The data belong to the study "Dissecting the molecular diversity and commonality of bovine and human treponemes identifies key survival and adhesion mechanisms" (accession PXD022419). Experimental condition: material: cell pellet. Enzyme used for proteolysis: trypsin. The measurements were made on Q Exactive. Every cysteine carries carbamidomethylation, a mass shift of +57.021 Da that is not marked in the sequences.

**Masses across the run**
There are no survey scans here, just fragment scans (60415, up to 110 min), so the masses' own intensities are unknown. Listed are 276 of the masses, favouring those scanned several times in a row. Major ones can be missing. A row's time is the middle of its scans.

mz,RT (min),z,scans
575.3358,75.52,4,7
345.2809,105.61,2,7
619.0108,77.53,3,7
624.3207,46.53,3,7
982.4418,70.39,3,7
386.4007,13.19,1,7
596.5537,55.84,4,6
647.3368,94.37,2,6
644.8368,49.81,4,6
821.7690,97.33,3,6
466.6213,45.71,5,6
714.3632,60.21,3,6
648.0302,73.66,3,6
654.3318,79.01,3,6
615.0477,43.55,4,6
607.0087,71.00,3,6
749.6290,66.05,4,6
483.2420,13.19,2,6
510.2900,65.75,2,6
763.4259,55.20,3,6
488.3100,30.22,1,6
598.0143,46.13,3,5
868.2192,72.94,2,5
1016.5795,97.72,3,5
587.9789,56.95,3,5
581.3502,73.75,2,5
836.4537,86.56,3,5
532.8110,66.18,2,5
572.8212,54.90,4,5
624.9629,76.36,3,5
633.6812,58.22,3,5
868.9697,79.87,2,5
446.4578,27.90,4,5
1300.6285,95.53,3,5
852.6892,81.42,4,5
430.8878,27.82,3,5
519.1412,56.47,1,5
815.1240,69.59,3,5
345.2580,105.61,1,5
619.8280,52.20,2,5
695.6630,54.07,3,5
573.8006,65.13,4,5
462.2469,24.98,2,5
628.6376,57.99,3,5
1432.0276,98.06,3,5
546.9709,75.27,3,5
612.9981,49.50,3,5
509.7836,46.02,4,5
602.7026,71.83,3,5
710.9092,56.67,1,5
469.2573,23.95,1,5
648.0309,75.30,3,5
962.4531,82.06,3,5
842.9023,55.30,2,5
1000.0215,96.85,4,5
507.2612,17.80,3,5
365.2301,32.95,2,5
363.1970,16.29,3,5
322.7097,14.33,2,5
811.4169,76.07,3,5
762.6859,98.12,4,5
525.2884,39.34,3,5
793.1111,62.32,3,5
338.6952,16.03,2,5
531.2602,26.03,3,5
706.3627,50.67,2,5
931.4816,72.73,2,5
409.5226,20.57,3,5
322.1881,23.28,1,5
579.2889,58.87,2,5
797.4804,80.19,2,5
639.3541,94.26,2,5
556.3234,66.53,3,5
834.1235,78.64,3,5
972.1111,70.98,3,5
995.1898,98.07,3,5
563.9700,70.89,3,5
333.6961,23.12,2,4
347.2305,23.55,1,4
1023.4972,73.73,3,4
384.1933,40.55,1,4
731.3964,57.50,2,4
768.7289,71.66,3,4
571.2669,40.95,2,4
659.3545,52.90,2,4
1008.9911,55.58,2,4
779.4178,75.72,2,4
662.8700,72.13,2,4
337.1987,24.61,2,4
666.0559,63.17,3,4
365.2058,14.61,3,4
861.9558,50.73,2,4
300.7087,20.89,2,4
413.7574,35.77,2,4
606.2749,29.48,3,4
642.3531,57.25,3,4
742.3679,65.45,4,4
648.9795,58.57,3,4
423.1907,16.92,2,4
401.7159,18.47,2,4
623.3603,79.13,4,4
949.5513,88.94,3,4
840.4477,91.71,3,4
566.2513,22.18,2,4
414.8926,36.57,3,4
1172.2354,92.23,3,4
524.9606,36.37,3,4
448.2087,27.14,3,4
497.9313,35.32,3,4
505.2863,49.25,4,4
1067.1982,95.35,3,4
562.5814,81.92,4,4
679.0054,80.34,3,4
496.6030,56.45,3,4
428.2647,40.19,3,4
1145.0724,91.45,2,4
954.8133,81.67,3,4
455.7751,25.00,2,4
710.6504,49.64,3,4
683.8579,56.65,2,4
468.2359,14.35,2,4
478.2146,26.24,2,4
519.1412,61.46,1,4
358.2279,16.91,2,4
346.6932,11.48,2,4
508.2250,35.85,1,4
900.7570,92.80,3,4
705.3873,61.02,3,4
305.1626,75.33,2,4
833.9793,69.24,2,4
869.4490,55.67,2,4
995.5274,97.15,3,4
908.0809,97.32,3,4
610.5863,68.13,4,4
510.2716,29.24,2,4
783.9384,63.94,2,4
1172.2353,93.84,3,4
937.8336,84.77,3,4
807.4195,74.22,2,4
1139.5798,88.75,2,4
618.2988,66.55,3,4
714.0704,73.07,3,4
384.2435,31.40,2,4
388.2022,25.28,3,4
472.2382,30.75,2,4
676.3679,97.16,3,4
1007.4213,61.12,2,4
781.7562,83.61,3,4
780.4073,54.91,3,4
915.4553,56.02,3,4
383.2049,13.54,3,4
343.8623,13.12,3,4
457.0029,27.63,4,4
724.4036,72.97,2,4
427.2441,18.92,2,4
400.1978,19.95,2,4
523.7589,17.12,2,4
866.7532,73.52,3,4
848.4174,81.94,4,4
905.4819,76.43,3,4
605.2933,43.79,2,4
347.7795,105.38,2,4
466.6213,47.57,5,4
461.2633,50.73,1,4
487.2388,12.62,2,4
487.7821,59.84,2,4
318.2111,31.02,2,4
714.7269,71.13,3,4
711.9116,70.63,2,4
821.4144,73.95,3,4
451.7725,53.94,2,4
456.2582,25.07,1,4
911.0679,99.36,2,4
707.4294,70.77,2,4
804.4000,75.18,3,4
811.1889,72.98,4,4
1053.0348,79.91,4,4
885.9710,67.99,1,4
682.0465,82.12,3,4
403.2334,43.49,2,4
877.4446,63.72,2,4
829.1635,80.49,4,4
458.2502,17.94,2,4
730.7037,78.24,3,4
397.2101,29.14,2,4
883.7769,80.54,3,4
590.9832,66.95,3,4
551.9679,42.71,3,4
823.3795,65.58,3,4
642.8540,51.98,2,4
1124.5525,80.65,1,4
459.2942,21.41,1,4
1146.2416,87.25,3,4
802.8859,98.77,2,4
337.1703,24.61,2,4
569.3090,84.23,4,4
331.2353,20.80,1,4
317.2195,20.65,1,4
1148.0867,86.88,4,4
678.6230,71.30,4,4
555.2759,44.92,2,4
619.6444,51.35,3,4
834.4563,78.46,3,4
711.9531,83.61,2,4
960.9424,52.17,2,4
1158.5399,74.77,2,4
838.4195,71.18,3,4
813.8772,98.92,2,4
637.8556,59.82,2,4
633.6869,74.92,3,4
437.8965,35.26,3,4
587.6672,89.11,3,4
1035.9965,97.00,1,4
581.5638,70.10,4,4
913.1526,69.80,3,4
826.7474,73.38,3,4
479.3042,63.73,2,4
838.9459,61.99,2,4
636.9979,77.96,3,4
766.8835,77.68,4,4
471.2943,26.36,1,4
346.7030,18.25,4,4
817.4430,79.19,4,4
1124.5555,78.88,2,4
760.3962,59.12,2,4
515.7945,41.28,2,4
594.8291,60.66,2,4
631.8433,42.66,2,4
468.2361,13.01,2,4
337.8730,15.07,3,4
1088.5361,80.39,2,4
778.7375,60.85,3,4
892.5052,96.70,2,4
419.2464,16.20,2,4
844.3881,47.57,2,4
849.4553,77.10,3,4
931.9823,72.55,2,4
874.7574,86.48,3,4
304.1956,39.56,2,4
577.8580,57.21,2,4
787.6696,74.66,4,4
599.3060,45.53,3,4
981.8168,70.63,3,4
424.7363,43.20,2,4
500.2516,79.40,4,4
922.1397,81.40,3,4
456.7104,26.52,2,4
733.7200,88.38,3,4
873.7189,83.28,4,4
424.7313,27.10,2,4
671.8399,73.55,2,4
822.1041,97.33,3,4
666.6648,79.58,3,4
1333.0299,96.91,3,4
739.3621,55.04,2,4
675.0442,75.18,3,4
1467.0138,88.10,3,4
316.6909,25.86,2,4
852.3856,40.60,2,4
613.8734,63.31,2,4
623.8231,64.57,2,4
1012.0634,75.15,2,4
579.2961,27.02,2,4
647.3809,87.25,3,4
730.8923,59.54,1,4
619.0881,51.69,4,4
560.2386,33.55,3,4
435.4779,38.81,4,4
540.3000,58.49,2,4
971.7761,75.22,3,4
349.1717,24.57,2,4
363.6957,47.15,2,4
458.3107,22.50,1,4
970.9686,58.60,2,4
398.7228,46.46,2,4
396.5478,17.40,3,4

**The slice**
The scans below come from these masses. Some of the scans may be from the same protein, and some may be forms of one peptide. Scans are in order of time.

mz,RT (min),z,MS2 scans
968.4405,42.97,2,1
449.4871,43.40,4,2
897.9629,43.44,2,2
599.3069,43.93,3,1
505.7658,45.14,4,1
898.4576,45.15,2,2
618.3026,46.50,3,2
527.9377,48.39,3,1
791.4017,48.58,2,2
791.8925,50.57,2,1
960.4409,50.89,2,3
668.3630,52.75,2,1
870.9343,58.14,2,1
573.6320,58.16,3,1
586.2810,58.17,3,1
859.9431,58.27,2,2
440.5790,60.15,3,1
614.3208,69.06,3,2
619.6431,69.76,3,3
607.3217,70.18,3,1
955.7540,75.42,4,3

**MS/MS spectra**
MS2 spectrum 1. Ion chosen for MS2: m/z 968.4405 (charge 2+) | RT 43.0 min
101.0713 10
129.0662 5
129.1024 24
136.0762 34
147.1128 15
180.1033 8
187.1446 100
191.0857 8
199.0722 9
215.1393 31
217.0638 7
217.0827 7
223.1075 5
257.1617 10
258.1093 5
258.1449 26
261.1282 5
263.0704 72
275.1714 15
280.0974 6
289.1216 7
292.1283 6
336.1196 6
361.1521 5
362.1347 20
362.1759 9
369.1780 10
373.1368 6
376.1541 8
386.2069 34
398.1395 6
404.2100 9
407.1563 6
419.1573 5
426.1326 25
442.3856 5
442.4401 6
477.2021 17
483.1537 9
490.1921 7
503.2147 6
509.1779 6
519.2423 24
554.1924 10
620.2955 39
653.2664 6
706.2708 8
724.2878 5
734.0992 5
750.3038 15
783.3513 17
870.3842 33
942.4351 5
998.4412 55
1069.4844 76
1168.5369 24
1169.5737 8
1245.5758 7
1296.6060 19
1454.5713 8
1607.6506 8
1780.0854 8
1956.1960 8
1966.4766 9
Matched peaks:
| m/z | ion |
|---|---|
| 101.0713 | Imm-Q |
| 129.0662 | internal GA |
| 129.1024 | y1-18 |
| 136.0762 | Imm-Y |
| 147.1128 | y1 |
| 187.1446 | a2 |
| 199.0722 | internal TD-18 |
| 215.1393 | b2 |
| 217.0827 | internal TD |
| 257.1617 | y2-18 |
| 258.1093 | internal EQ |
| 258.1449 | y2-17 |
| 261.1282 | internal IM(+15.99) |
| 263.0704 | internal M(+15.99)D |
| 275.1714 | y2 |
| 292.1283 | internal YGA |
| 336.1196 | internal DYG |
| 362.1759 | b3 |
| 373.1368 | internal DEQ |
| 376.1541 | internal IM(+15.99)D |
| 386.2069 | y3-18 |
| 404.2100 | y3 |
| 407.1563 | internal DYGA |
| 426.1326 | internal M(+15.99)DY |
| 477.2021 | b4 |
| 483.1537 | internal M(+15.99)DYG |
| 519.2423 | y4 |
| 620.2955 | y5 |
| 783.3513 | y6 |
| 870.3842 | y7 |
| 998.4412 | y9 |
| 1069.4844 | y10 |
| 1168.5369 | y11 |
| 1296.6060 | y13 |
Interpretation: TIM(+15.99)DYGAVAGASYTDEQK
Confidence: confident, 99%
Competing matches: none in contention
From: Flagellar filament outer layer protein (flaA, A0A0B7GZY3, Treponema phagedenis)

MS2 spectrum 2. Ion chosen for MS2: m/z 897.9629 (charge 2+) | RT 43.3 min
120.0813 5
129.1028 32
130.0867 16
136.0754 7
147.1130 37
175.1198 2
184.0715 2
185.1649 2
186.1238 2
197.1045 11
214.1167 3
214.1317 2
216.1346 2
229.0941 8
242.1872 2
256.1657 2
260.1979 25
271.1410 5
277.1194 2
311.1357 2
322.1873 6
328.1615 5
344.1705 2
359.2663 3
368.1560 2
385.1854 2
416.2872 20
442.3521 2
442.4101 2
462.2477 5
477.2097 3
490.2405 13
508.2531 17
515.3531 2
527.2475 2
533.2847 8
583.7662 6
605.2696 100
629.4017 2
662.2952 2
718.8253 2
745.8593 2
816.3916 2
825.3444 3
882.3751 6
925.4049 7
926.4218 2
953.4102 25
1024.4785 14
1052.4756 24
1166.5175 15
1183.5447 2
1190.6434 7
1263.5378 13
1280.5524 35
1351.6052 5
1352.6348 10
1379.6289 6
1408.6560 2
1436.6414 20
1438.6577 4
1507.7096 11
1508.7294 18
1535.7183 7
Matched peaks:
| m/z | ion |
|---|---|
| 120.0813 | Imm-F |
| 129.1028 | y1-18 |
| 130.0867 | y1-17 |
| 136.0754 | Imm-Y |
| 147.1130 | y1 |
| 186.1238 | internal VN-28 |
| 197.1045 | b2-17 |
| 214.1167 | internal VN |
| 214.1317 | b2 |
| 229.0941 | internal NN |
| 242.1872 | y2-18 |
| 256.1657 | internal VGV |
| 260.1979 | y2 |
| 271.1410 | internal NVG |
| 277.1194 | internal FE |
| 328.1615 | internal VNN |
| 344.1705 | b3-17 |
| 359.2663 | y3 |
| 385.1854 | internal NNVG |
| 416.2872 | y4 |
| 462.2477 | a4 |
| 477.2097 | b9^2 |
| 490.2405 | b4 |
| 515.3531 | y5 |
| 583.7662 | b11^2 |
| 605.2696 | b5 |
| 629.4017 | y6 |
| 662.2952 | b6 |
| 718.8253 | b14^2 |
| 816.3916 | b16-17^2 |
| 825.3444 | b7 |
| 882.3751 | b8 |
| 953.4102 | b9 |
| 1024.4785 | a10 |
| 1052.4756 | b10 |
| 1166.5175 | b11 |
| 1190.6434 | y12 |
| 1263.5378 | b12-17 |
| 1280.5524 | b12 |
| 1379.6289 | b13 |
| 1408.6560 | a14 |
| 1436.6414 | b14 |
| 1535.7183 | b15 |
Interpretation: GRFEDGYGAVNNVGVIK
Confidence: confident, 99%
Competing matches: none in contention
From: Flagellar filament outer layer protein (flaA, A0A0B7GZY3, Treponema phagedenis)

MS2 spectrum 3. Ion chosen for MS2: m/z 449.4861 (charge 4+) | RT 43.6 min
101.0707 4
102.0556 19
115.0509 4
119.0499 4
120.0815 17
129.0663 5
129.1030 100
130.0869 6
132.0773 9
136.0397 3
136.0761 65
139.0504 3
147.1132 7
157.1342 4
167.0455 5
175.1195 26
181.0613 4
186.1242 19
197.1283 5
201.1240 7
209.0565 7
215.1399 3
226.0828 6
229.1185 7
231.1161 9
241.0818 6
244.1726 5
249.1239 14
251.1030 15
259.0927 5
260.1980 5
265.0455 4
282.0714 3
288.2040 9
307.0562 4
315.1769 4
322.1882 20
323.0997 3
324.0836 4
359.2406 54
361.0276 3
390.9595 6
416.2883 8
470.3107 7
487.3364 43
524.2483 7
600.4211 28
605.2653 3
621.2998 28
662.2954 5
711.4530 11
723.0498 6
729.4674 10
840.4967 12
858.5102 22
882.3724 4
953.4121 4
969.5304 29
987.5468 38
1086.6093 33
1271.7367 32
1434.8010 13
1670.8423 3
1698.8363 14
Same neutral mass as scan 2, in a different charge state and at about the same time. Recurring here: scan 2's b5, b6, b8, b9, y1, y2 and y4.
Matched peaks:
| m/z | ion |
|---|---|
| 102.0556 | Imm-E |
| 120.0815 | Imm-F |
| 129.1030 | y1-18 |
| 130.0869 | y1-17 |
| 136.0761 | Imm-Y |
| 147.1132 | y1 |
| 260.1980 | y2 |
| 416.2883 | y4 |
| 605.2653 | b5 |
| 662.2954 | b6 |
| 882.3724 | b8 |
| 953.4121 | b9 |
Interpretation: GRFEDGYGAVNNVGVIK
Confidence: fairly confident, 90%
Competing matches: none in contention
From: Flagellar filament outer layer protein (flaA, A0A0B7GZY3, Treponema phagedenis)
Probable co-eluting peptide: NQDYGKVEEEIKAIR (4+, m/z 448.74): y1 175.1195, y2 288.2040, y3 359.2406, y4 487.3364, y5 600.4211, y6 729.4674, y7 858.5102, y8 987.5468, y11 1271.7367, y12 1434.8010

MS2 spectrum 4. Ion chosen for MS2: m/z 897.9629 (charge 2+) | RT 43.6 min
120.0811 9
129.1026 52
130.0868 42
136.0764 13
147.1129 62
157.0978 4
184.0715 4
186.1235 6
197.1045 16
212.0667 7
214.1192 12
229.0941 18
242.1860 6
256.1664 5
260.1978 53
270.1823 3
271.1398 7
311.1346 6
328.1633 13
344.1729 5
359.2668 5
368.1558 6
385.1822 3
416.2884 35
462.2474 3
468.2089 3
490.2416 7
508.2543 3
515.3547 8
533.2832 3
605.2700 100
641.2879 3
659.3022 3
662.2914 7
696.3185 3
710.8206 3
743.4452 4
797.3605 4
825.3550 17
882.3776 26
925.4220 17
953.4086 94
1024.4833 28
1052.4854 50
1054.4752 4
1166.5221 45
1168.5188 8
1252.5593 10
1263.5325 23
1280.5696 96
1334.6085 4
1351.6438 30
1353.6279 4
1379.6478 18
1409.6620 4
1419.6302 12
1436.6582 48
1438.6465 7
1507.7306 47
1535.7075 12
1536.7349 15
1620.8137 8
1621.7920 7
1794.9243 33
The same precursor as scan 2 and at about the same time. Shared peaks include that scan's b12, b13, b14, y1, y2, y3, y4 and y5.
Matched peaks:
| m/z | ion |
|---|---|
| 120.0811 | Imm-F |
| 129.1026 | y1-18 |
| 130.0868 | y1-17 |
| 136.0764 | Imm-Y |
| 147.1129 | y1 |
| 157.0978 | internal VG |
| 186.1235 | internal VN-28 |
| 197.1045 | b2-17 |
| 214.1192 | internal VN |
| 229.0941 | internal NN |
| 242.1860 | y2-18 |
| 256.1664 | internal VGV |
| 260.1978 | y2 |
| 270.1823 | internal GVI |
| 271.1398 | internal NVG |
| 328.1633 | internal VNN |
| 344.1729 | b3-17 |
| 359.2668 | y3 |
| 385.1822 | internal NNVG |
| 416.2884 | y4 |
| 462.2474 | a4 |
| 468.2089 | b9-18^2 |
| 490.2416 | b4 |
| 515.3547 | y5 |
| 605.2700 | b5 |
| 662.2914 | b6 |
| 743.4452 | y7 |
| 797.3605 | a7 |
| 825.3550 | b7 |
| 882.3776 | b8 |
| 925.4220 | a9 |
| 953.4086 | b9 |
| 1024.4833 | a10 |
| 1052.4854 | b10 |
| 1166.5221 | b11 |
| 1263.5325 | b12-17 |
| 1280.5696 | b12 |
| 1351.6438 | a13 |
| 1379.6478 | b13 |
| 1419.6302 | b14-17 |
| 1436.6582 | b14 |
| 1794.9243 | p |
Interpretation: GRFEDGYGAVNNVGVIK
Confidence: confident, 99%
Competing matches: none in contention
From: Flagellar filament outer layer protein (flaA, A0A0B7GZY3, Treponema phagedenis)

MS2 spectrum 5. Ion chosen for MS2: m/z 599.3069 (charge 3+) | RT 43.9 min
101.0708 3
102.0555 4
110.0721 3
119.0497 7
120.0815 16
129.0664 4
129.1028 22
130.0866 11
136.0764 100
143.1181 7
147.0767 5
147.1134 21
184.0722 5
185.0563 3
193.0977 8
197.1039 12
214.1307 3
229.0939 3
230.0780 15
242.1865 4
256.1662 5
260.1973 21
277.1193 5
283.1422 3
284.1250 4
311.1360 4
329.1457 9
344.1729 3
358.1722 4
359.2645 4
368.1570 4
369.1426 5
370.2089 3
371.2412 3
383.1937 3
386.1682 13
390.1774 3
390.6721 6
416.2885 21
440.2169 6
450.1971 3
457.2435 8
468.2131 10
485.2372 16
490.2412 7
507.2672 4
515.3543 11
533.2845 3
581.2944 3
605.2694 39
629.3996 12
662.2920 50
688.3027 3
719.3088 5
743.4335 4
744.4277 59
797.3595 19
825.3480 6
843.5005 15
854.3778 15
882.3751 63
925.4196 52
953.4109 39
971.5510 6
Relative to scan 3, the neutral mass is about 0.98 Da heavier. Shared peaks include scan 3's b5, b6, b8, b9, y1, y2 and y4.
Matched peaks:
| m/z | ion |
|---|---|
| 101.0708 | internal GA-28 |
| 102.0555 | Imm-E |
| 120.0815 | Imm-F |
| 129.0664 | internal GA |
| 129.1028 | y1-18 |
| 130.0866 | y1-17 |
| 136.0764 | Imm-Y |
| 147.1134 | y1 |
| 197.1039 | b2-17 |
| 214.1307 | b2 |
| 230.0780 | internal N(+0.98)N |
| 242.1865 | y2-18 |
| 256.1662 | internal VGV |
| 260.1973 | y2 |
| 277.1193 | internal FE |
| 329.1457 | internal VN(+0.98)N |
| 344.1729 | b3-17 |
| 359.2645 | y3 |
| 370.2089 | internal NVGV |
| 386.1682 | internal N(+0.98)NVG |
| 416.2885 | y4 |
| 490.2412 | b4 |
| 515.3543 | y5 |
| 605.2694 | b5 |
| 629.3996 | y6 |
| 662.2920 | b6 |
| 744.4277 | y7 |
| 797.3595 | a7 |
| 825.3480 | b7 |
| 843.5005 | y8 |
| 854.3778 | a8 |
| 882.3751 | b8 |
| 925.4196 | a9 |
| 953.4109 | b9 |
| 971.5510 | y10 |
Interpretation: GRFEDGYGAVN(+0.98)NVGVIK
Confidence: confident, 98%
Competing matches: none in contention
From: Flagellar filament outer layer protein (flaA, A0A0B7GZY3, Treponema phagedenis)

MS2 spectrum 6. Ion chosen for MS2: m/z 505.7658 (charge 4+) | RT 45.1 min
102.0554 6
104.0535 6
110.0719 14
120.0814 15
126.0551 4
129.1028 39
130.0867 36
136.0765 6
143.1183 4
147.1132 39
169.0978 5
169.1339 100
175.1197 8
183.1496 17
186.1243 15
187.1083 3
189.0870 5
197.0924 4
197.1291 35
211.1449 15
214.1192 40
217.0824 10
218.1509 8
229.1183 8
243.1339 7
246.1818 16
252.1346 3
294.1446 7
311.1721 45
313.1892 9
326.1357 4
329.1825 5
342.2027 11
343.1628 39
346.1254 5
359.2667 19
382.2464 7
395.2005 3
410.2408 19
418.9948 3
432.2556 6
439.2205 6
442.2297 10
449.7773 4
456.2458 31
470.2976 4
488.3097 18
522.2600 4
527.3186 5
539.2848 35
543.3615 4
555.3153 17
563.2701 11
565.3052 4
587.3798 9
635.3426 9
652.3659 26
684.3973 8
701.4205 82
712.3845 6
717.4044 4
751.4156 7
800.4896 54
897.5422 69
Matched peaks:
| m/z | ion |
|---|---|
| 102.0554 | Imm-E |
| 110.0719 | Imm-H |
| 129.1028 | y1-18 |
| 130.0867 | y1-17 |
| 147.1132 | y1 |
| 218.1509 | y2 |
| 294.1446 | b3-17 |
| 311.1721 | b3 |
| 329.1825 | y3-18 |
| 563.2701 | y5 |
Interpretation: NPVSVAVSHAVEAPVSEEAK
Confidence: tentative, 60%
Competing matches: none in contention
From: Flagellar filament outer layer protein (flaA, A0A0B7GZY3, Treponema phagedenis), if the peptide is right
Probable co-eluting peptide: IPVNVELVK (2+, m/z 505.82): b2 211.1449, y2 246.1818, y3 359.2667, y4 488.3097, y5 587.3798, b6 652.3659, y6 701.4205, y7 800.4896, y8 897.5422

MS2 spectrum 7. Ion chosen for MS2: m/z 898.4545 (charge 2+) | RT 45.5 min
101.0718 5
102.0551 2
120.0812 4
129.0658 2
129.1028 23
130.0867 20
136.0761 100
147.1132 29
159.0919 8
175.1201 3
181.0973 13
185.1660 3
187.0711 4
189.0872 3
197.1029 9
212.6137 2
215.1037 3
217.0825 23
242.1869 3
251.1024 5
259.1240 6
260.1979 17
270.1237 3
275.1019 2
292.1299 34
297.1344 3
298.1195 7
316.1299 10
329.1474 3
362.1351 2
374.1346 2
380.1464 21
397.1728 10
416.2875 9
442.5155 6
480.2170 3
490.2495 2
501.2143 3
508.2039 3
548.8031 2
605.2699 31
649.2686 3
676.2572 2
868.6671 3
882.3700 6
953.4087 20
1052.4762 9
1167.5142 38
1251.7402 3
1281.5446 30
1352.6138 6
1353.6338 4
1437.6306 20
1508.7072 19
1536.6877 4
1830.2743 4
The same neutral mass as scan 5, in a different charge state, but 2 min later. Recurring here: that scan's b4, b5, b8, b9, y1, y2 and y4.
Matched peaks:
| m/z | ion |
|---|---|
| 101.0718 | internal GA-28 |
| 102.0551 | Imm-E |
| 120.0812 | Imm-F |
| 129.0658 | internal GA |
| 129.1028 | y1-18 |
| 130.0867 | y1-17 |
| 136.0761 | Imm-Y |
| 147.1132 | y1 |
| 197.1029 | b2-17 |
| 215.1037 | internal VN(+0.98) |
| 242.1869 | y2-18 |
| 260.1979 | y2 |
| 292.1299 | internal YGA |
| 329.1474 | internal VN(+0.98)N |
| 416.2875 | y4 |
| 490.2495 | b4 |
| 605.2699 | b5 |
| 882.3700 | b8 |
| 953.4087 | b9 |
| 1052.4762 | b10 |
| 1167.5142 | b11 |
| 1281.5446 | b12 |
| 1437.6306 | b14 |
| 1508.7072 | a15 |
| 1536.6877 | b15 |
Interpretation: GRFEDGYGAVN(+0.98)NVGVIK
Confidence: fairly confident, 85%
Competing matches: GRFEDGYGAVNN(+0.98)VGVIK (doubtful, 10%)
Localization is not certain.
From: Flagellar filament outer layer protein (flaA, A0A0B7GZY3, Treponema phagedenis)

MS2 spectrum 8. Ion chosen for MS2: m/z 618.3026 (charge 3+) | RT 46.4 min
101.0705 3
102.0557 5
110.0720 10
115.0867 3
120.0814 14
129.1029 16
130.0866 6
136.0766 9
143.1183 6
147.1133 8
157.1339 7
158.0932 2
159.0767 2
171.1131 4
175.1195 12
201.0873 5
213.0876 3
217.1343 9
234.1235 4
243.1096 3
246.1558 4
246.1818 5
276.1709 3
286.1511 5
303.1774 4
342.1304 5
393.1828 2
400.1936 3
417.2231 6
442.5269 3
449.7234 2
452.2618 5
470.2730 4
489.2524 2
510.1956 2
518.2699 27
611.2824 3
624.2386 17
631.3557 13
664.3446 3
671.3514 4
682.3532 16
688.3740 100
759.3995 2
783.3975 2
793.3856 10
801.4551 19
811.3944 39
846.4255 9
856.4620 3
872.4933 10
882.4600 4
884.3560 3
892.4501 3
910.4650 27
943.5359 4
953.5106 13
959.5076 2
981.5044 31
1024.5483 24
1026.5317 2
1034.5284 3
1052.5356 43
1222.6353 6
Matched peaks:
| m/z | ion |
|---|---|
| 110.0720 | Imm-H |
| 120.0814 | Imm-F |
| 129.1029 | y1-18 |
| 130.0866 | y1-17 |
| 136.0766 | Imm-Y |
| 147.1133 | y1 |
| 159.0767 | a2 |
| 246.1818 | y2 |
| 510.1956 | b5 |
| 624.2386 | b7 |
| 856.4620 | y7 |
| 884.3560 | b9 |
Interpretation: DAAHDGGPYIGYFKDVK
Confidence: fairly confident, 90%
Competing matches: none in contention
From: Flagellar filament outer layer protein (flaA, A0A0B7GZY3, Treponema phagedenis)
Probable co-eluting peptide: EAIRPDEVAAIGITNQR (3+, m/z 618.34): y1 175.1195, b2 201.0873, y2 303.1774, y3 417.2231, b4 470.2730, y4 518.2699, y5 631.3557, b6 682.3532, y6 688.3740, y7 801.4551, b7 811.3944, y8 872.4933, b8 910.4650, y9 943.5359, b9 981.5044, b10 1052.5356

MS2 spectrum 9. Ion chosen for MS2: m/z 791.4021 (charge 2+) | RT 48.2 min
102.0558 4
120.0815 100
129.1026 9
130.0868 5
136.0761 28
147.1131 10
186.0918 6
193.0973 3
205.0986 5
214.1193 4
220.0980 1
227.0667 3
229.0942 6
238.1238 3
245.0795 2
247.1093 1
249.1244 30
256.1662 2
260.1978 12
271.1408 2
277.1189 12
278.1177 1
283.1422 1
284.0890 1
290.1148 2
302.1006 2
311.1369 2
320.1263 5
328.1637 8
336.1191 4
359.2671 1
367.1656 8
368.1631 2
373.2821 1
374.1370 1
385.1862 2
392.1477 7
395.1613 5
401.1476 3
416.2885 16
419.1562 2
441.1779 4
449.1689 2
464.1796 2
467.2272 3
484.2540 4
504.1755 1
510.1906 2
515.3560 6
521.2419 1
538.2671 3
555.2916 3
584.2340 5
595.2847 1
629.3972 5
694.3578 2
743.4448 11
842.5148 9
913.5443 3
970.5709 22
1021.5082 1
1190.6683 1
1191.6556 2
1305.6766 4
Compared with scan 2, this peptide measures about 213.12 Da lighter. Recurring here: scan 2's y1, y2, y3, y4, y5, y6 and y12. Moved by the same mass: scan 2's b4 to 277.1189 (b2 here), b5 to 392.1477 (b3 here), b6 to 449.1689 (b4 here).
Matched peaks:
| m/z | ion |
|---|---|
| 102.0558 | Imm-E |
| 120.0815 | Imm-F |
| 129.1026 | y1-18 |
| 130.0868 | y1-17 |
| 136.0761 | Imm-Y |
| 147.1131 | y1 |
| 214.1193 | internal VN |
| 227.0667 | internal ED-18 |
| 229.0942 | internal NN |
| 245.0795 | internal ED |
| 249.1244 | a2 |
| 256.1662 | internal VGV |
| 260.1978 | y2 |
| 271.1408 | internal NVG |
| 277.1189 | b2 |
| 284.0890 | internal EDG-18 |
| 302.1006 | internal EDG |
| 328.1637 | internal VNN |
| 336.1191 | internal DGY |
| 359.2671 | y3 |
| 374.1370 | b3-18 |
| 385.1862 | internal NNVG |
| 392.1477 | b3 |
| 416.2885 | y4 |
| 449.1689 | b4 |
| 515.3560 | y5 |
| 629.3972 | y6 |
| 743.4448 | y7 |
| 842.5148 | y8 |
| 913.5443 | y9 |
| 970.5709 | y10 |
| 1190.6683 | y12 |
| 1305.6766 | y13 |
Interpretation: FEDGYGAVNNVGVIK
Confidence: confident, 99%
Competing matches: none in contention
From: Flagellar filament outer layer protein (flaA, A0A0B7GZY3, Treponema phagedenis)

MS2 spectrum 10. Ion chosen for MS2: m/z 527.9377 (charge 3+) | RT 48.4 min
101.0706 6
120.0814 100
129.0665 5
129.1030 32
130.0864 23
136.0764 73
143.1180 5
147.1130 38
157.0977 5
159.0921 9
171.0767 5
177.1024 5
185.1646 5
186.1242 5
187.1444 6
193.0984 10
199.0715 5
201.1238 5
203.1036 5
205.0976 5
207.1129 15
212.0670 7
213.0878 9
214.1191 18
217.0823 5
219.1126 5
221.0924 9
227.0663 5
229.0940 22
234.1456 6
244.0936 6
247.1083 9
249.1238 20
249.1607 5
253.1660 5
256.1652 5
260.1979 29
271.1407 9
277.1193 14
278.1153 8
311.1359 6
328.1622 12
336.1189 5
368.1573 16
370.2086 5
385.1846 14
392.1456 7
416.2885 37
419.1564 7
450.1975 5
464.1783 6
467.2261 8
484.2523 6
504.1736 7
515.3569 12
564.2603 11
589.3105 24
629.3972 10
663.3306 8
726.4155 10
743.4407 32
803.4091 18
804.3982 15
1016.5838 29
The same neutral mass as scan 9, at another charge and at about the same time. Shared peaks include scan 9's b2, b3, y1, y2, y4, y5, y6 and y7.
Matched peaks:
| m/z | ion |
|---|---|
| 101.0706 | internal GA-28 |
| 120.0814 | Imm-F |
| 129.0665 | internal GA |
| 129.1030 | y1-18 |
| 130.0864 | y1-17 |
| 136.0764 | Imm-Y |
| 147.1130 | y1 |
| 157.0977 | internal VG |
| 186.1242 | internal VN-28 |
| 193.0984 | internal GY-28 |
| 214.1191 | internal VN |
| 221.0924 | internal GY |
| 229.0940 | internal NN |
| 249.1238 | a2 |
| 256.1652 | internal VGV |
| 260.1979 | y2 |
| 271.1407 | internal NVG |
| 277.1193 | b2 |
| 278.1153 | internal GYG |
| 328.1622 | internal VNN |
| 336.1189 | internal DGY |
| 370.2086 | internal NVGV |
| 385.1846 | internal NNVG |
| 392.1456 | b3 |
| 416.2885 | y4 |
| 515.3569 | y5 |
| 629.3972 | y6 |
| 726.4155 | y7-17 |
| 743.4407 | y7 |
Interpretation: FEDGYGAVNNVGVIK
Confidence: confident, 99%
Competing matches: none in contention
From: Flagellar filament outer layer protein (flaA, A0A0B7GZY3, Treponema phagedenis)
Probable co-eluting peptide: LRGFDVDLVDQSSK (3+, m/z 526.94): y2 234.1456, y5 564.2603, b5 589.3105, y6 663.3306, b7 803.4091

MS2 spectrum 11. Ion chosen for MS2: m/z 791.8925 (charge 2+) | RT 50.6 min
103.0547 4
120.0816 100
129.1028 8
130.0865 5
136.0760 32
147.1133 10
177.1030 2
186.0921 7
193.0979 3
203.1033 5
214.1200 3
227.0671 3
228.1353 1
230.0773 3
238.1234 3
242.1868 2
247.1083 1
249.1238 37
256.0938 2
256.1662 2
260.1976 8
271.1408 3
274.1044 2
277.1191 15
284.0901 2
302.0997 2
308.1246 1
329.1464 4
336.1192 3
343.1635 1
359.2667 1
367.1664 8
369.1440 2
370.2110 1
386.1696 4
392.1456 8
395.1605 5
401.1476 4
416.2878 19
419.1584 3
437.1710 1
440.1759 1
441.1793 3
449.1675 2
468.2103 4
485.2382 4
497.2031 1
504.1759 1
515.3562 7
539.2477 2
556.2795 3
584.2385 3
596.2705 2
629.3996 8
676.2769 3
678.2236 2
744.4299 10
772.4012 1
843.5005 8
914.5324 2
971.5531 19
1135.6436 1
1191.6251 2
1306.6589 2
Against scan 10, this peptide measures about 0.98 Da heavier. Recurring here: scan 10's b2, b3, y1, y2, y4, y5 and y6. Shifted by that mass: scan 10's y7 to 744.4299.
Matched peaks:
| m/z | ion |
|---|---|
| 120.0816 | Imm-F |
| 129.1028 | y1-18 |
| 130.0865 | y1-17 |
| 136.0760 | Imm-Y |
| 147.1133 | y1 |
| 214.1200 | internal NV |
| 228.1353 | internal GAV |
| 230.0773 | internal N(+0.98)N |
| 242.1868 | y2-18 |
| 249.1238 | a2 |
| 256.1662 | internal VGV |
| 260.1976 | y2 |
| 271.1408 | internal NVG |
| 277.1191 | b2 |
| 284.0901 | internal EDG-18 |
| 302.0997 | internal EDG |
| 329.1464 | internal VN(+0.98)N |
| 336.1192 | internal DGY |
| 343.1635 | internal GAVN(+0.98) |
| 359.2667 | y3 |
| 370.2110 | internal NVGV |
| 386.1696 | internal N(+0.98)NVG |
| 392.1456 | b3 |
| 416.2878 | y4 |
| 449.1675 | b4 |
| 515.3562 | y5 |
| 629.3996 | y6 |
| 744.4299 | y7 |
| 843.5005 | y8 |
| 914.5324 | y9 |
| 971.5531 | y10 |
| 1306.6589 | y13 |
Interpretation: FEDGYGAVN(+0.98)NVGVIK
Confidence: fairly confident, 95%
Competing matches: none in contention
From: Flagellar filament outer layer protein (flaA, A0A0B7GZY3, Treponema phagedenis)

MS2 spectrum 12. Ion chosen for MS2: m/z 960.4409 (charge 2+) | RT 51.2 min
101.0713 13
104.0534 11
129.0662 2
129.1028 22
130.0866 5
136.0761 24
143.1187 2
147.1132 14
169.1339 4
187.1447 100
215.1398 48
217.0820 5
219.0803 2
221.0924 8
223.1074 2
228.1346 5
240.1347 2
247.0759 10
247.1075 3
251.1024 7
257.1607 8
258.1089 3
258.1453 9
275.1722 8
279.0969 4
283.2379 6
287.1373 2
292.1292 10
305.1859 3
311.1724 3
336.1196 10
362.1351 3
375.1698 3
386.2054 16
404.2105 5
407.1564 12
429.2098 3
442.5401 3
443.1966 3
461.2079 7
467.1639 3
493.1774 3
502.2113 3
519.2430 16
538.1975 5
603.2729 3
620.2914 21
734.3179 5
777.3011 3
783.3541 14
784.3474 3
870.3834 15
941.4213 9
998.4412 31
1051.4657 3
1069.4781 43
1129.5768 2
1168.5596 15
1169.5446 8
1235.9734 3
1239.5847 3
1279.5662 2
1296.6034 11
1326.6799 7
Relative to scan 1, the neutral mass is about 16.00 Da lighter. Recurring here: scan 1's y4, y5, y6, y7, y9, y10, y11 and y13. Shifted by that mass: scan 1's b4 to 461.2079.
Matched peaks:
| m/z | ion |
|---|---|
| 101.0713 | Imm-Q |
| 104.0534 | Imm-M |
| 129.0662 | internal GA |
| 129.1028 | y1-18 |
| 130.0866 | y1-17 |
| 136.0761 | Imm-Y |
| 147.1132 | y1 |
| 187.1447 | a2 |
| 215.1398 | b2 |
| 217.0820 | internal TD |
| 219.0803 | internal MD-28 |
| 221.0924 | internal YG |
| 223.1074 | internal SY-28 |
| 228.1346 | internal GAV |
| 247.0759 | internal MD |
| 251.1024 | internal SY |
| 257.1607 | y2-18 |
| 258.1089 | internal EQ |
| 258.1453 | y2-17 |
| 275.1722 | y2 |
| 279.0969 | internal DY |
| 287.1373 | internal AGAS |
| 292.1292 | internal YGA |
| 336.1196 | internal DYG |
| 386.2054 | y3-18 |
| 404.2105 | y3 |
| 407.1564 | internal DYGA |
| 443.1966 | b4-18 |
| 461.2079 | b4 |
| 467.1639 | internal MDYG |
| 502.2113 | y4-17 |
| 519.2430 | y4 |
| 620.2914 | y5 |
| 734.3179 | b7-18 |
| 783.3541 | y6 |
| 870.3834 | y7 |
| 941.4213 | y8 |
| 998.4412 | y9 |
| 1051.4657 | y10-18 |
| 1069.4781 | y10 |
| 1168.5596 | y11 |
| 1239.5847 | y12 |
| 1279.5662 | y13-17 |
| 1296.6034 | y13 |
Interpretation: TIMDYGAVAGASYTDEQK
Confidence: confident, 99%
Competing matches: none in contention
From: Flagellar filament outer layer protein (flaA, A0A0B7GZY3, Treponema phagedenis)

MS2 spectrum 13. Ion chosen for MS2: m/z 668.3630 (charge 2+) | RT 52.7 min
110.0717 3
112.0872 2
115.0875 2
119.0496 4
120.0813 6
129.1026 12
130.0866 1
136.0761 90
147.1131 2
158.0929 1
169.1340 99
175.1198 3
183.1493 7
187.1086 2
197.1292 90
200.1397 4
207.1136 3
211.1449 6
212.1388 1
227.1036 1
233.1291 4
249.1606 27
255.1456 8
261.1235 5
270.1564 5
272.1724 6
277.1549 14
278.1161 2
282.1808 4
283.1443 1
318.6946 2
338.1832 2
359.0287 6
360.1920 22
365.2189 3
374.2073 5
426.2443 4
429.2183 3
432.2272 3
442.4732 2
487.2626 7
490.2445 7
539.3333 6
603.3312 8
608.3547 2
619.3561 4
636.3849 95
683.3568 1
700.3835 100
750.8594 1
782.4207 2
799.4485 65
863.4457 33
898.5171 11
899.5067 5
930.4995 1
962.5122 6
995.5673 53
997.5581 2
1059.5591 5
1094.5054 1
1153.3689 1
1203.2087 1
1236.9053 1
Matched peaks:
| m/z | ion |
|---|---|
| 112.0872 | Imm-R-17 |
| 136.0761 | Imm-Y |
| 158.0929 | y1-17 |
| 175.1198 | y1 |
| 249.1606 | a2 |
| 255.1456 | y2-17 |
| 272.1724 | y2 |
| 277.1549 | b2 |
| 282.1808 | internal PLA |
| 360.1920 | internal YPV |
| 374.2073 | b3 |
| 426.2443 | y4-64 |
| 429.2183 | internal PLAM(+15.99) |
| 432.2272 | y7^2 |
| 490.2445 | y4 |
| 539.3333 | y5-64 |
| 603.3312 | y5 |
| 636.3849 | y6-64 |
| 683.3568 | y6-17 |
| 700.3835 | y6 |
| 799.4485 | y7-64 |
| 863.4457 | y7 |
| 898.5171 | y8-64 |
| 899.5067 | b8-18 |
| 962.5122 | y8 |
| 995.5673 | y9-64 |
| 1059.5591 | y9 |
Interpretation: LYPVYPLAM(+15.99)PR
Confidence: confident, 99%
Competing matches: none in contention
From: Flagellar filament outer layer protein (flaA, A0A0B7GZY3, Treponema phagedenis)

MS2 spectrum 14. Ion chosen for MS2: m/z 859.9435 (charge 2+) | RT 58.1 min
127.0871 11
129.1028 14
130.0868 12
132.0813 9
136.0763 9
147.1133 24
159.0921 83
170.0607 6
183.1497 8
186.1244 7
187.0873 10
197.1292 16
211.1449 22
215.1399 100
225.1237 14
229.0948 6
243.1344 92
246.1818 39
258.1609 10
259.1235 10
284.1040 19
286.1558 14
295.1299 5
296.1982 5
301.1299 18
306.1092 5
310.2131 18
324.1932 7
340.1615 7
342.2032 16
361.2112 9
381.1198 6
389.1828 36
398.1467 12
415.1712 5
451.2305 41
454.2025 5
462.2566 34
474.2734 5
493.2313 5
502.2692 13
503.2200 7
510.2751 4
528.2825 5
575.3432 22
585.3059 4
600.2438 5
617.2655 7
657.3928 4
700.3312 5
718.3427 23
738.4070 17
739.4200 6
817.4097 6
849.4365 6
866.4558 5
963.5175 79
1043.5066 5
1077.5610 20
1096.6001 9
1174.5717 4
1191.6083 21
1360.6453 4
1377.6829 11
Matched peaks:
| m/z | ion |
|---|---|
| 129.1028 | y1-18 |
| 130.0868 | y1-17 |
| 136.0763 | Imm-Y |
| 147.1133 | y1 |
| 159.0921 | Imm-W |
| 215.1399 | a2 |
| 225.1237 | b2-18 |
| 229.0948 | internal NN |
| 243.1344 | b2 |
| 246.1818 | y2 |
| 258.1609 | internal VW-28 |
| 286.1558 | internal VW |
| 301.1299 | internal WN |
| 324.1932 | b3-18 |
| 340.1615 | internal NPQ |
| 342.2032 | b3 |
| 361.2112 | y3 |
| 389.1828 | internal PQY |
| 415.1712 | internal WNN |
| 454.2025 | internal NNPQ |
| 462.2566 | y4 |
| 493.2313 | internal YITD |
| 502.2692 | internal PQYI |
| 510.2751 | b4-18 |
| 528.2825 | b4 |
| 575.3432 | y5 |
| 718.3427 | internal PQYITD |
| 738.4070 | y6 |
| 849.4365 | y7-17 |
| 963.5175 | y8 |
| 1077.5610 | y9 |
| 1174.5717 | y10-17 |
| 1191.6083 | y10 |
| 1360.6453 | y11-17 |
| 1377.6829 | y11 |
Interpretation: ELVWNNPQYITDVK
Confidence: confident, 99%
Competing matches: none in contention
From: Flagellar filament outer layer protein (flaA, A0A0B7GZY3, Treponema phagedenis)

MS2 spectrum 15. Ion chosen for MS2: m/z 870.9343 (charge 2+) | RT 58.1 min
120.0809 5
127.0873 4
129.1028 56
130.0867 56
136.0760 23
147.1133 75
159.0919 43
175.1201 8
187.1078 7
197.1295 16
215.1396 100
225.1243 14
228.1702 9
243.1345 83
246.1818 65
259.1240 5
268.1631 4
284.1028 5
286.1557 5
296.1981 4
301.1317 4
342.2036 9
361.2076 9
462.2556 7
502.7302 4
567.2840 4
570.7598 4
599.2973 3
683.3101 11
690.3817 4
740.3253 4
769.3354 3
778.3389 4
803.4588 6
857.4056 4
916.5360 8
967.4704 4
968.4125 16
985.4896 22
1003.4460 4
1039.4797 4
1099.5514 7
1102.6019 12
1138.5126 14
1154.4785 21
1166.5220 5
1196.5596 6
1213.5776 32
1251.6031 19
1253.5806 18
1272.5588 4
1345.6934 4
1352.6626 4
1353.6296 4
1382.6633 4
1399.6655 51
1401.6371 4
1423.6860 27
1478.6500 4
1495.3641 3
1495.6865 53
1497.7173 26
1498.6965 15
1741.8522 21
Matched peaks: nothing assigned
Interpretation: unknown

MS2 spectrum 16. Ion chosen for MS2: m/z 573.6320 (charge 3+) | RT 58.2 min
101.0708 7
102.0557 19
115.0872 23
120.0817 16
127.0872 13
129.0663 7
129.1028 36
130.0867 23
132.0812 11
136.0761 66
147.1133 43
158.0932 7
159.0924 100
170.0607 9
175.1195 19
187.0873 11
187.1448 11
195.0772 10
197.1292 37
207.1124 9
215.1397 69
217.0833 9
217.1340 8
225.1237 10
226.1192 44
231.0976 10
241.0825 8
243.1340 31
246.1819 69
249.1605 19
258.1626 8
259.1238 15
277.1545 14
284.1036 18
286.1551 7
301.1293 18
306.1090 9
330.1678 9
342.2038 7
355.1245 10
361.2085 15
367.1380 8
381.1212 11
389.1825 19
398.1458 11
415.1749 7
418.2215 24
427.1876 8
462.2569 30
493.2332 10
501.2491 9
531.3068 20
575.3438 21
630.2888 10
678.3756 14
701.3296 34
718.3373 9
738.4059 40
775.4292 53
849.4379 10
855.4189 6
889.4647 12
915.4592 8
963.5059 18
The same neutral mass as scan 14, in a different charge state and at about the same time. Shared peaks include that scan's b2, b3, y1, y2, y3, y4, y5 and y6.
Matched peaks:
| m/z | ion |
|---|---|
| 101.0708 | Imm-Q |
| 102.0557 | a1 |
| 129.1028 | y1-18 |
| 130.0867 | y1-17 |
| 136.0761 | Imm-Y |
| 147.1133 | y1 |
| 159.0924 | Imm-W |
| 215.1397 | a2 |
| 217.0833 | internal TD |
| 225.1237 | b2-18 |
| 226.1192 | internal PQ |
| 243.1340 | b2 |
| 246.1819 | y2 |
| 249.1605 | internal YI-28 |
| 258.1626 | internal VW-28 |
| 277.1545 | internal YI |
| 286.1551 | internal VW |
| 301.1293 | internal WN |
| 330.1678 | internal ITD |
| 342.2038 | b3 |
| 361.2085 | y3 |
| 389.1825 | internal PQY |
| 415.1749 | internal WNN |
| 462.2569 | y4 |
| 493.2332 | internal YITD |
| 575.3438 | y5 |
| 738.4059 | y6 |
| 849.4379 | y7-17 |
Interpretation: ELVWNNPQYITDVK
Confidence: confident, 99%
Competing matches: none in contention
From: Flagellar filament outer layer protein (flaA, A0A0B7GZY3, Treponema phagedenis)

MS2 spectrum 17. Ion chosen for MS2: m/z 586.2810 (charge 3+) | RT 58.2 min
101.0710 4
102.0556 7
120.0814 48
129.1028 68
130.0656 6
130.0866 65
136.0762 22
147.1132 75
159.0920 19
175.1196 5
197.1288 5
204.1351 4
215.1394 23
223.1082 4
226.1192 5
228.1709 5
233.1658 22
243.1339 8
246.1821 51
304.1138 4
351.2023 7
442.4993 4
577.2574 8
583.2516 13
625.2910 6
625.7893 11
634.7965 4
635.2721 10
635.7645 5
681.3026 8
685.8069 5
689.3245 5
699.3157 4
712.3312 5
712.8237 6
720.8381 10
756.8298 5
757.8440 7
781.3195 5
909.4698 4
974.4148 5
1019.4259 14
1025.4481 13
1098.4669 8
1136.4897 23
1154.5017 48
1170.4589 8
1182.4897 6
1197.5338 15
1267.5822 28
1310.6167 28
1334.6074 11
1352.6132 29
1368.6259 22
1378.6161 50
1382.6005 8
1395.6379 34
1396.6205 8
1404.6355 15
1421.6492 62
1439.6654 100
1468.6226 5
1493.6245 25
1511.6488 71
Matched peaks: nothing assigned
Interpretation: no confident match

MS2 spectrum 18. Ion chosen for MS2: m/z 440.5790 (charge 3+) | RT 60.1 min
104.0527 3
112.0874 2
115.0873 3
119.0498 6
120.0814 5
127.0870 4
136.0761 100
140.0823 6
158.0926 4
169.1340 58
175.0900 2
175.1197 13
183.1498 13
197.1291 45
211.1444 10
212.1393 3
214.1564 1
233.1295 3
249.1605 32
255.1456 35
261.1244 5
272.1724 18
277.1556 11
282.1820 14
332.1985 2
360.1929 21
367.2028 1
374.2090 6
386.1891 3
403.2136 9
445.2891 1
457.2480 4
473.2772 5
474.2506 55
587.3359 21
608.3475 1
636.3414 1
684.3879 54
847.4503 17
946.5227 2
Compared with scan 13, the neutral mass is about 16.00 Da lighter. Shared peaks include scan 13's b2, b3, y1 and y2. Shifted by that mass: that scan's y4 to 474.2506, y5 to 587.3359, y6 to 684.3879, y7 to 847.4503, y8 to 946.5227.
Matched peaks:
| m/z | ion |
|---|---|
| 104.0527 | Imm-M |
| 112.0874 | Imm-R-17 |
| 136.0761 | Imm-Y |
| 158.0926 | y1-17 |
| 169.1340 | internal PV-28 |
| 175.1197 | y1 |
| 183.1498 | internal PL-28 |
| 197.1291 | internal PV |
| 211.1444 | internal PL |
| 233.1295 | internal YP-28 |
| 249.1605 | a2 |
| 255.1456 | y2-17 |
| 261.1244 | internal YP |
| 272.1724 | y2 |
| 277.1556 | b2 |
| 282.1820 | internal PLA |
| 360.1929 | internal YPV |
| 374.2090 | b3 |
| 386.1891 | y3-17 |
| 403.2136 | y3 |
| 457.2480 | internal PVYP |
| 473.2772 | b4 |
| 474.2506 | y4 |
| 587.3359 | y5 |
| 608.3475 | a5 |
| 636.3414 | b5 |
| 684.3879 | y6 |
| 847.4503 | y7 |
| 946.5227 | y8 |
Interpretation: LYPVYPLAMPR
Confidence: confident, 99%
Competing matches: none in contention
From: Flagellar filament outer layer protein (flaA, A0A0B7GZY3, Treponema phagedenis)

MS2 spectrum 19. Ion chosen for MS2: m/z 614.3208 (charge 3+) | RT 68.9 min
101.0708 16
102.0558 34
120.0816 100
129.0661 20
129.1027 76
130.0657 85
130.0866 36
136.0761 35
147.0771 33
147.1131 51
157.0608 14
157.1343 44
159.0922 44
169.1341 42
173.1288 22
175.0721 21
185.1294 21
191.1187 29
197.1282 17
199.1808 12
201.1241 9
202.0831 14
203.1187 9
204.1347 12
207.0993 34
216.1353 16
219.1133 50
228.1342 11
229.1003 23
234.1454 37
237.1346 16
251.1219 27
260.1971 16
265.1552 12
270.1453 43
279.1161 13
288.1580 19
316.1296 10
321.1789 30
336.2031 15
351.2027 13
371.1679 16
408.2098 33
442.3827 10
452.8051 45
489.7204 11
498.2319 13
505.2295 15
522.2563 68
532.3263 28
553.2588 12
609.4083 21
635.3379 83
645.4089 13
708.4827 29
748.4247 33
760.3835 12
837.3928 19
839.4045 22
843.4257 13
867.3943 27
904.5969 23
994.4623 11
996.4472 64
Matched peaks:
| m/z | ion |
|---|---|
| 101.0708 | Imm-Q |
| 129.1027 | y1-18 |
| 130.0866 | y1-17 |
| 147.0771 | a2 |
| 147.1131 | y1 |
| 157.0608 | b2-18 |
| 159.0922 | Imm-W |
| 175.0721 | b2 |
| 216.1353 | y2-18 |
| 234.1454 | y2 |
| 270.1453 | b3-18 |
| 288.1580 | b3 |
| 321.1789 | y3 |
| 408.2098 | y4 |
| 505.2295 | y5-17 |
| 522.2563 | y5 |
| 635.3379 | y6 |
| 748.4247 | y7 |
| 994.4623 | b9 |
Interpretation: SSLAIGQWEVILNSSSK + a sodium ion in place of a proton (+21.982 Da) (site open)
Confidence: fairly confident, 90%
Competing matches: none in contention
From: Flagellar filament outer layer protein (flaA, A0A0B7GZY3, Treponema phagedenis)

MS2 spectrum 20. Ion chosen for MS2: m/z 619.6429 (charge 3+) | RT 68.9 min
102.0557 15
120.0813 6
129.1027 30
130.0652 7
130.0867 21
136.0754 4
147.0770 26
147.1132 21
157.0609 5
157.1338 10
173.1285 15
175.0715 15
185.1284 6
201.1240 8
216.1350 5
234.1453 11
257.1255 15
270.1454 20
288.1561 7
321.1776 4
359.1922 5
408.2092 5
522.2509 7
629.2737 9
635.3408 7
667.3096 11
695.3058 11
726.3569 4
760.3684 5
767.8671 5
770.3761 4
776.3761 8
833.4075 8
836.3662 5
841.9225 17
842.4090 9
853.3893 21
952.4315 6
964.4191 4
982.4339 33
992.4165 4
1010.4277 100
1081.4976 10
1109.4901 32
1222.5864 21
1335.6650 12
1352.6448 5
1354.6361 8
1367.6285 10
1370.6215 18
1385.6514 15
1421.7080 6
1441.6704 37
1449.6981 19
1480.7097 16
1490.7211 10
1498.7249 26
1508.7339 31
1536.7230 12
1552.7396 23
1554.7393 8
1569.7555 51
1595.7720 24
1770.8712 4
Relative to scan 19, this peptide measures about 15.97 Da heavier. The peaks in common include scan 19's b2, b3, y1, y2, y3, y4, y5 and y6. Moved by the same mass: that scan's b9 to 1010.4277.
Matched peaks:
| m/z | ion |
|---|---|
| 129.1027 | y1-18 |
| 130.0867 | y1-17 |
| 147.0770 | a2 |
| 147.1132 | y1 |
| 157.0609 | b2-18 |
| 157.1338 | internal LA-28 |
| 173.1285 | internal SL-28 |
| 175.0715 | b2 |
| 185.1284 | internal LA |
| 201.1240 | internal SL |
| 216.1350 | y2-18 |
| 234.1453 | y2 |
| 270.1454 | b3-18 |
| 288.1561 | b3 |
| 321.1776 | y3 |
| 359.1922 | b4 |
| 408.2092 | y4 |
| 522.2509 | y5 |
| 635.3408 | y6 |
| 776.3761 | y14-18^2 |
| 833.4075 | y15-17^2 |
| 841.9225 | y15^2 |
| 982.4339 | a9 |
| 992.4165 | b9-18 |
| 1010.4277 | b9 |
| 1081.4976 | a10 |
| 1109.4901 | b10 |
| 1222.5864 | b11 |
| 1335.6650 | b12 |
| 1367.6285 | y12-18 |
| 1385.6514 | y12 |
| 1421.7080 | a13 |
| 1449.6981 | b13 |
| 1480.7097 | y13-18 |
| 1498.7249 | y13 |
| 1536.7230 | b14 |
| 1552.7396 | y14-17 |
| 1569.7555 | y14 |
Interpretation: SSLAIGQWEVILNSSSK, carrying a calcium ion in place of two protons (+37.947 Da) at an undetermined site
Confidence: fairly confident, 90%
Competing matches: none in contention
From: Flagellar filament outer layer protein (flaA, A0A0B7GZY3, Treponema phagedenis)

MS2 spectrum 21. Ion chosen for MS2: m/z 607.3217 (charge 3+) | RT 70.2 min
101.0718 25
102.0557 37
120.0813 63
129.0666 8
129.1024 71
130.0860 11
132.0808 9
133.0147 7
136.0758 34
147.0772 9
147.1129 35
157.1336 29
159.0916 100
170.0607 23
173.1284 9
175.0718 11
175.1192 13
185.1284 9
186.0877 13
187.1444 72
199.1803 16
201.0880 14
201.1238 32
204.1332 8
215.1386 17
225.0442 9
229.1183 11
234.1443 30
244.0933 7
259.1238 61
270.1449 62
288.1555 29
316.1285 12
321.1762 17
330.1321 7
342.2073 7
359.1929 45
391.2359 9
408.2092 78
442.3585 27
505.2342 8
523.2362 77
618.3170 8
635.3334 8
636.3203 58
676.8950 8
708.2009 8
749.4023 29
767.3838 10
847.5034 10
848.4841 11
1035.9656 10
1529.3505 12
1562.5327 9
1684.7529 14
Against scan 19, this peptide measures about 21.00 Da lighter. Recurring here: that scan's b2, b3, y1, y2, y3 and y4.
Matched peaks:
| m/z | ion |
|---|---|
| 101.0718 | Imm-Q |
| 102.0557 | Imm-E |
| 129.1024 | y1-18 |
| 130.0860 | y1-17 |
| 147.0772 | a2 |
| 147.1129 | y1 |
| 157.1336 | internal LA-28 |
| 159.0916 | Imm-W |
| 173.1284 | internal SL-28 |
| 175.0718 | b2 |
| 185.1284 | internal LA |
| 186.0877 | internal GQ |
| 201.1238 | internal SL |
| 229.1183 | internal EV |
| 234.1443 | y2 |
| 270.1449 | b3-18 |
| 288.1555 | b3 |
| 316.1285 | internal WE |
| 321.1762 | y3 |
| 359.1929 | b4 |
| 408.2092 | y4 |
| 523.2362 | y5 |
| 636.3203 | y6 |
| 749.4023 | y7 |
Interpretation: SSLAIGQWEVILN(+0.98)SSSK
Confidence: confident, 99%
Competing matches: none in contention
From: Flagellar filament outer layer protein (flaA, A0A0B7GZY3, Treponema phagedenis)

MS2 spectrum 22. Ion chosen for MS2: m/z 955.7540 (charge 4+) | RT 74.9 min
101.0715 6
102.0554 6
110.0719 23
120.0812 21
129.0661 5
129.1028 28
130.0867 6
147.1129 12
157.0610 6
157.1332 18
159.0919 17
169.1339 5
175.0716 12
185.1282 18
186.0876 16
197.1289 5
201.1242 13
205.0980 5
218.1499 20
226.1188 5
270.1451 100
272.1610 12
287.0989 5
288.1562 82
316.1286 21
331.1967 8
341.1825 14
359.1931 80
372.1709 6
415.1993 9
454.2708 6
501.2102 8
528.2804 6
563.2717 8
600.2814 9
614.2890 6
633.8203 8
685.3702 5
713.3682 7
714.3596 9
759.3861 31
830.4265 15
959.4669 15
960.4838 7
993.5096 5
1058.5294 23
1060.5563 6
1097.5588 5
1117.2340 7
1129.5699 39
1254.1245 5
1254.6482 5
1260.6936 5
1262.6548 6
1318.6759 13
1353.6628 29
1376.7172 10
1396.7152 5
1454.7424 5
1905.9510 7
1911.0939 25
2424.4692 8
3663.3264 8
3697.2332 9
Against scan 20, the neutral mass is about 1963.08 Da heavier. The peaks in common include that scan's b2, b3, b4 and y1.
Matched peaks:
| m/z | ion |
|---|---|
| 101.0715 | Imm-Q |
| 102.0554 | Imm-E |
| 110.0719 | Imm-H |
| 129.1028 | y1-18 |
| 130.0867 | y1-17 |
| 147.1129 | y1 |
| 157.0610 | b2-18 |
| 157.1332 | internal LA-28 |
| 159.0919 | Imm-W |
| 169.1339 | internal PV-28 |
| 175.0716 | b2 |
| 185.1282 | internal LA |
| 186.0876 | internal GQ |
| 197.1289 | internal PV |
| 201.1242 | y2-17 |
| 218.1499 | y2 |
| 270.1451 | b3-18 |
| 272.1610 | internal SLA |
| 288.1562 | b3 |
| 316.1286 | internal WE |
| 331.1967 | a4 |
| 341.1825 | b4-18 |
| 359.1931 | b4 |
| 415.1993 | internal WEV |
| 454.2708 | b5-18 |
| 501.2102 | internal GQWE |
| 528.2804 | internal WEVI |
| 563.2717 | y5 |
| 633.8203 | y12^2 |
| 759.3861 | y7 |
| 830.4265 | y8 |
| 959.4669 | y9 |
| 1058.5294 | y10 |
| 1129.5699 | y11 |
| 1318.6759 | y26^2 |
| 1353.6628 | y13 |
Interpretation: SSLAIGQWEVILNSSSKNPVSVAVSHAVEAPVSEEAK
Confidence: fairly confident, 90%
Competing matches: none in contention
From: Flagellar filament outer layer protein (flaA, A0A0B7GZY3, Treponema phagedenis)

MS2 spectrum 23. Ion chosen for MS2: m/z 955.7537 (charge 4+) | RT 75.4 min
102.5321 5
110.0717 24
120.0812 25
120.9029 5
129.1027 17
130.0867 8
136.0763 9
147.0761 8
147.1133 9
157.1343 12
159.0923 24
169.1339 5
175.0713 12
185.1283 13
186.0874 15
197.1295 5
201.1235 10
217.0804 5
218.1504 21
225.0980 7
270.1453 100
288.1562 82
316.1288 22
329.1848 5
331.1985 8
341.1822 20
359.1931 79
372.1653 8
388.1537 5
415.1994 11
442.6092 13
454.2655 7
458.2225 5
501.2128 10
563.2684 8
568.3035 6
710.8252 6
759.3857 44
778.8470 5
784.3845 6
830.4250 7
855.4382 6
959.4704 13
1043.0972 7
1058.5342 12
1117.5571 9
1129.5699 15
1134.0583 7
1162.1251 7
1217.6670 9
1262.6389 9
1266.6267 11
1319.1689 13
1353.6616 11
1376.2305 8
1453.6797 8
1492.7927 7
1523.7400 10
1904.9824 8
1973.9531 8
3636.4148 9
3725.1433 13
Same precursor as scan 22. Recurring here: scan 22's y2, y5, y7, y8, y9, y10, y11 and y13.
Matched peaks:
| m/z | ion |
|---|---|
| 110.0717 | Imm-H |
| 129.1027 | y1-18 |
| 130.0867 | y1-17 |
| 147.0761 | a2 |
| 147.1133 | y1 |
| 157.1343 | internal LA-28 |
| 159.0923 | Imm-W |
| 169.1339 | internal PV-28 |
| 175.0713 | b2 |
| 185.1283 | internal LA |
| 186.0874 | internal GQ |
| 197.1295 | internal PV |
| 201.1235 | y2-17 |
| 217.0804 | internal SE |
| 218.1504 | y2 |
| 225.0980 | internal SH |
| 270.1453 | b3-18 |
| 288.1562 | b3 |
| 316.1288 | internal WE |
| 329.1848 | y3-18 |
| 331.1985 | a4 |
| 341.1822 | b4-18 |
| 359.1931 | b4 |
| 372.1653 | internal GQW |
| 415.1994 | internal WEV |
| 454.2655 | b5-18 |
| 458.2225 | y4-18 |
| 501.2128 | internal GQWE |
| 563.2684 | y5 |
| 759.3857 | y7 |
| 830.4250 | y8 |
| 855.4382 | y17^2 |
| 959.4704 | y9 |
| 1058.5342 | y10 |
| 1129.5699 | y11 |
| 1266.6267 | y12 |
| 1353.6616 | y13 |
Interpretation: SSLAIGQWEVILNSSSKNPVSVAVSHAVEAPVSEEAK
Confidence: fairly confident, 90%
Competing matches: none in contention
From: Flagellar filament outer layer protein (flaA, A0A0B7GZY3, Treponema phagedenis)

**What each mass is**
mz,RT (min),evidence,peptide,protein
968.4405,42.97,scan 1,TIM(+15.99)DYGAVAGASYTDEQK,flaA
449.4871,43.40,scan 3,GRFEDGYGAVNNVGVIK,flaA
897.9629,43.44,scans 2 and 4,GRFEDGYGAVNNVGVIK,flaA
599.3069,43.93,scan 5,GRFEDGYGAVN(+0.98)NVGVIK,flaA
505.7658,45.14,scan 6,NPVSVAVSHAVEAPVSEEAK (uncertain),"flaA, if the peptide is right"
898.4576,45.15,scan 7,GRFEDGYGAVN(+0.98)NVGVIK (site uncertain),flaA
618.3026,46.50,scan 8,DAAHDGGPYIGYFKDVK,flaA
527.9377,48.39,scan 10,FEDGYGAVNNVGVIK,flaA
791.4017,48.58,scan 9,FEDGYGAVNNVGVIK,flaA
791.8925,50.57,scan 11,FEDGYGAVN(+0.98)NVGVIK,flaA
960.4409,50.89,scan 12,TIMDYGAVAGASYTDEQK,flaA
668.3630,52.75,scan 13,LYPVYPLAM(+15.99)PR,flaA
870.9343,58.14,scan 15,unknown,-
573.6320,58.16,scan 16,ELVWNNPQYITDVK,flaA
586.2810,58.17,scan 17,unknown,-
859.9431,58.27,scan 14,ELVWNNPQYITDVK,flaA
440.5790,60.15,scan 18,LYPVYPLAMPR,flaA
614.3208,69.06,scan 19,SSLAIGQWEVILNSSSK with a sodium ion in place of a proton (+21.982 Da); the site is not settled,flaA
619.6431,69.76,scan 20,SSLAIGQWEVILNSSSK with a calcium ion in place of two protons (+37.947 Da); the site is not settled,flaA
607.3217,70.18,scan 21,SSLAIGQWEVILN(+0.98)SSSK,flaA
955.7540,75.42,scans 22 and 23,SSLAIGQWEVILNSSSKNPVSVAVSHAVEAPVSEEAK,flaA

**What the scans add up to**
- Scans 1, 2, 3, 4, 5, 7, 8, 9, 10, 11, 12, 13, 14, 16, 18, 19, 20, 21, 22 and 23: 8 peptides of Flagellar filament outer layer protein (flaA, A0A0B7GZY3, Treponema phagedenis). These scans cover residues 50-67, 72-108, 167-183, 224-237, 243-253 and 264-280 of its 360 residues. Scan 6 may belong here too.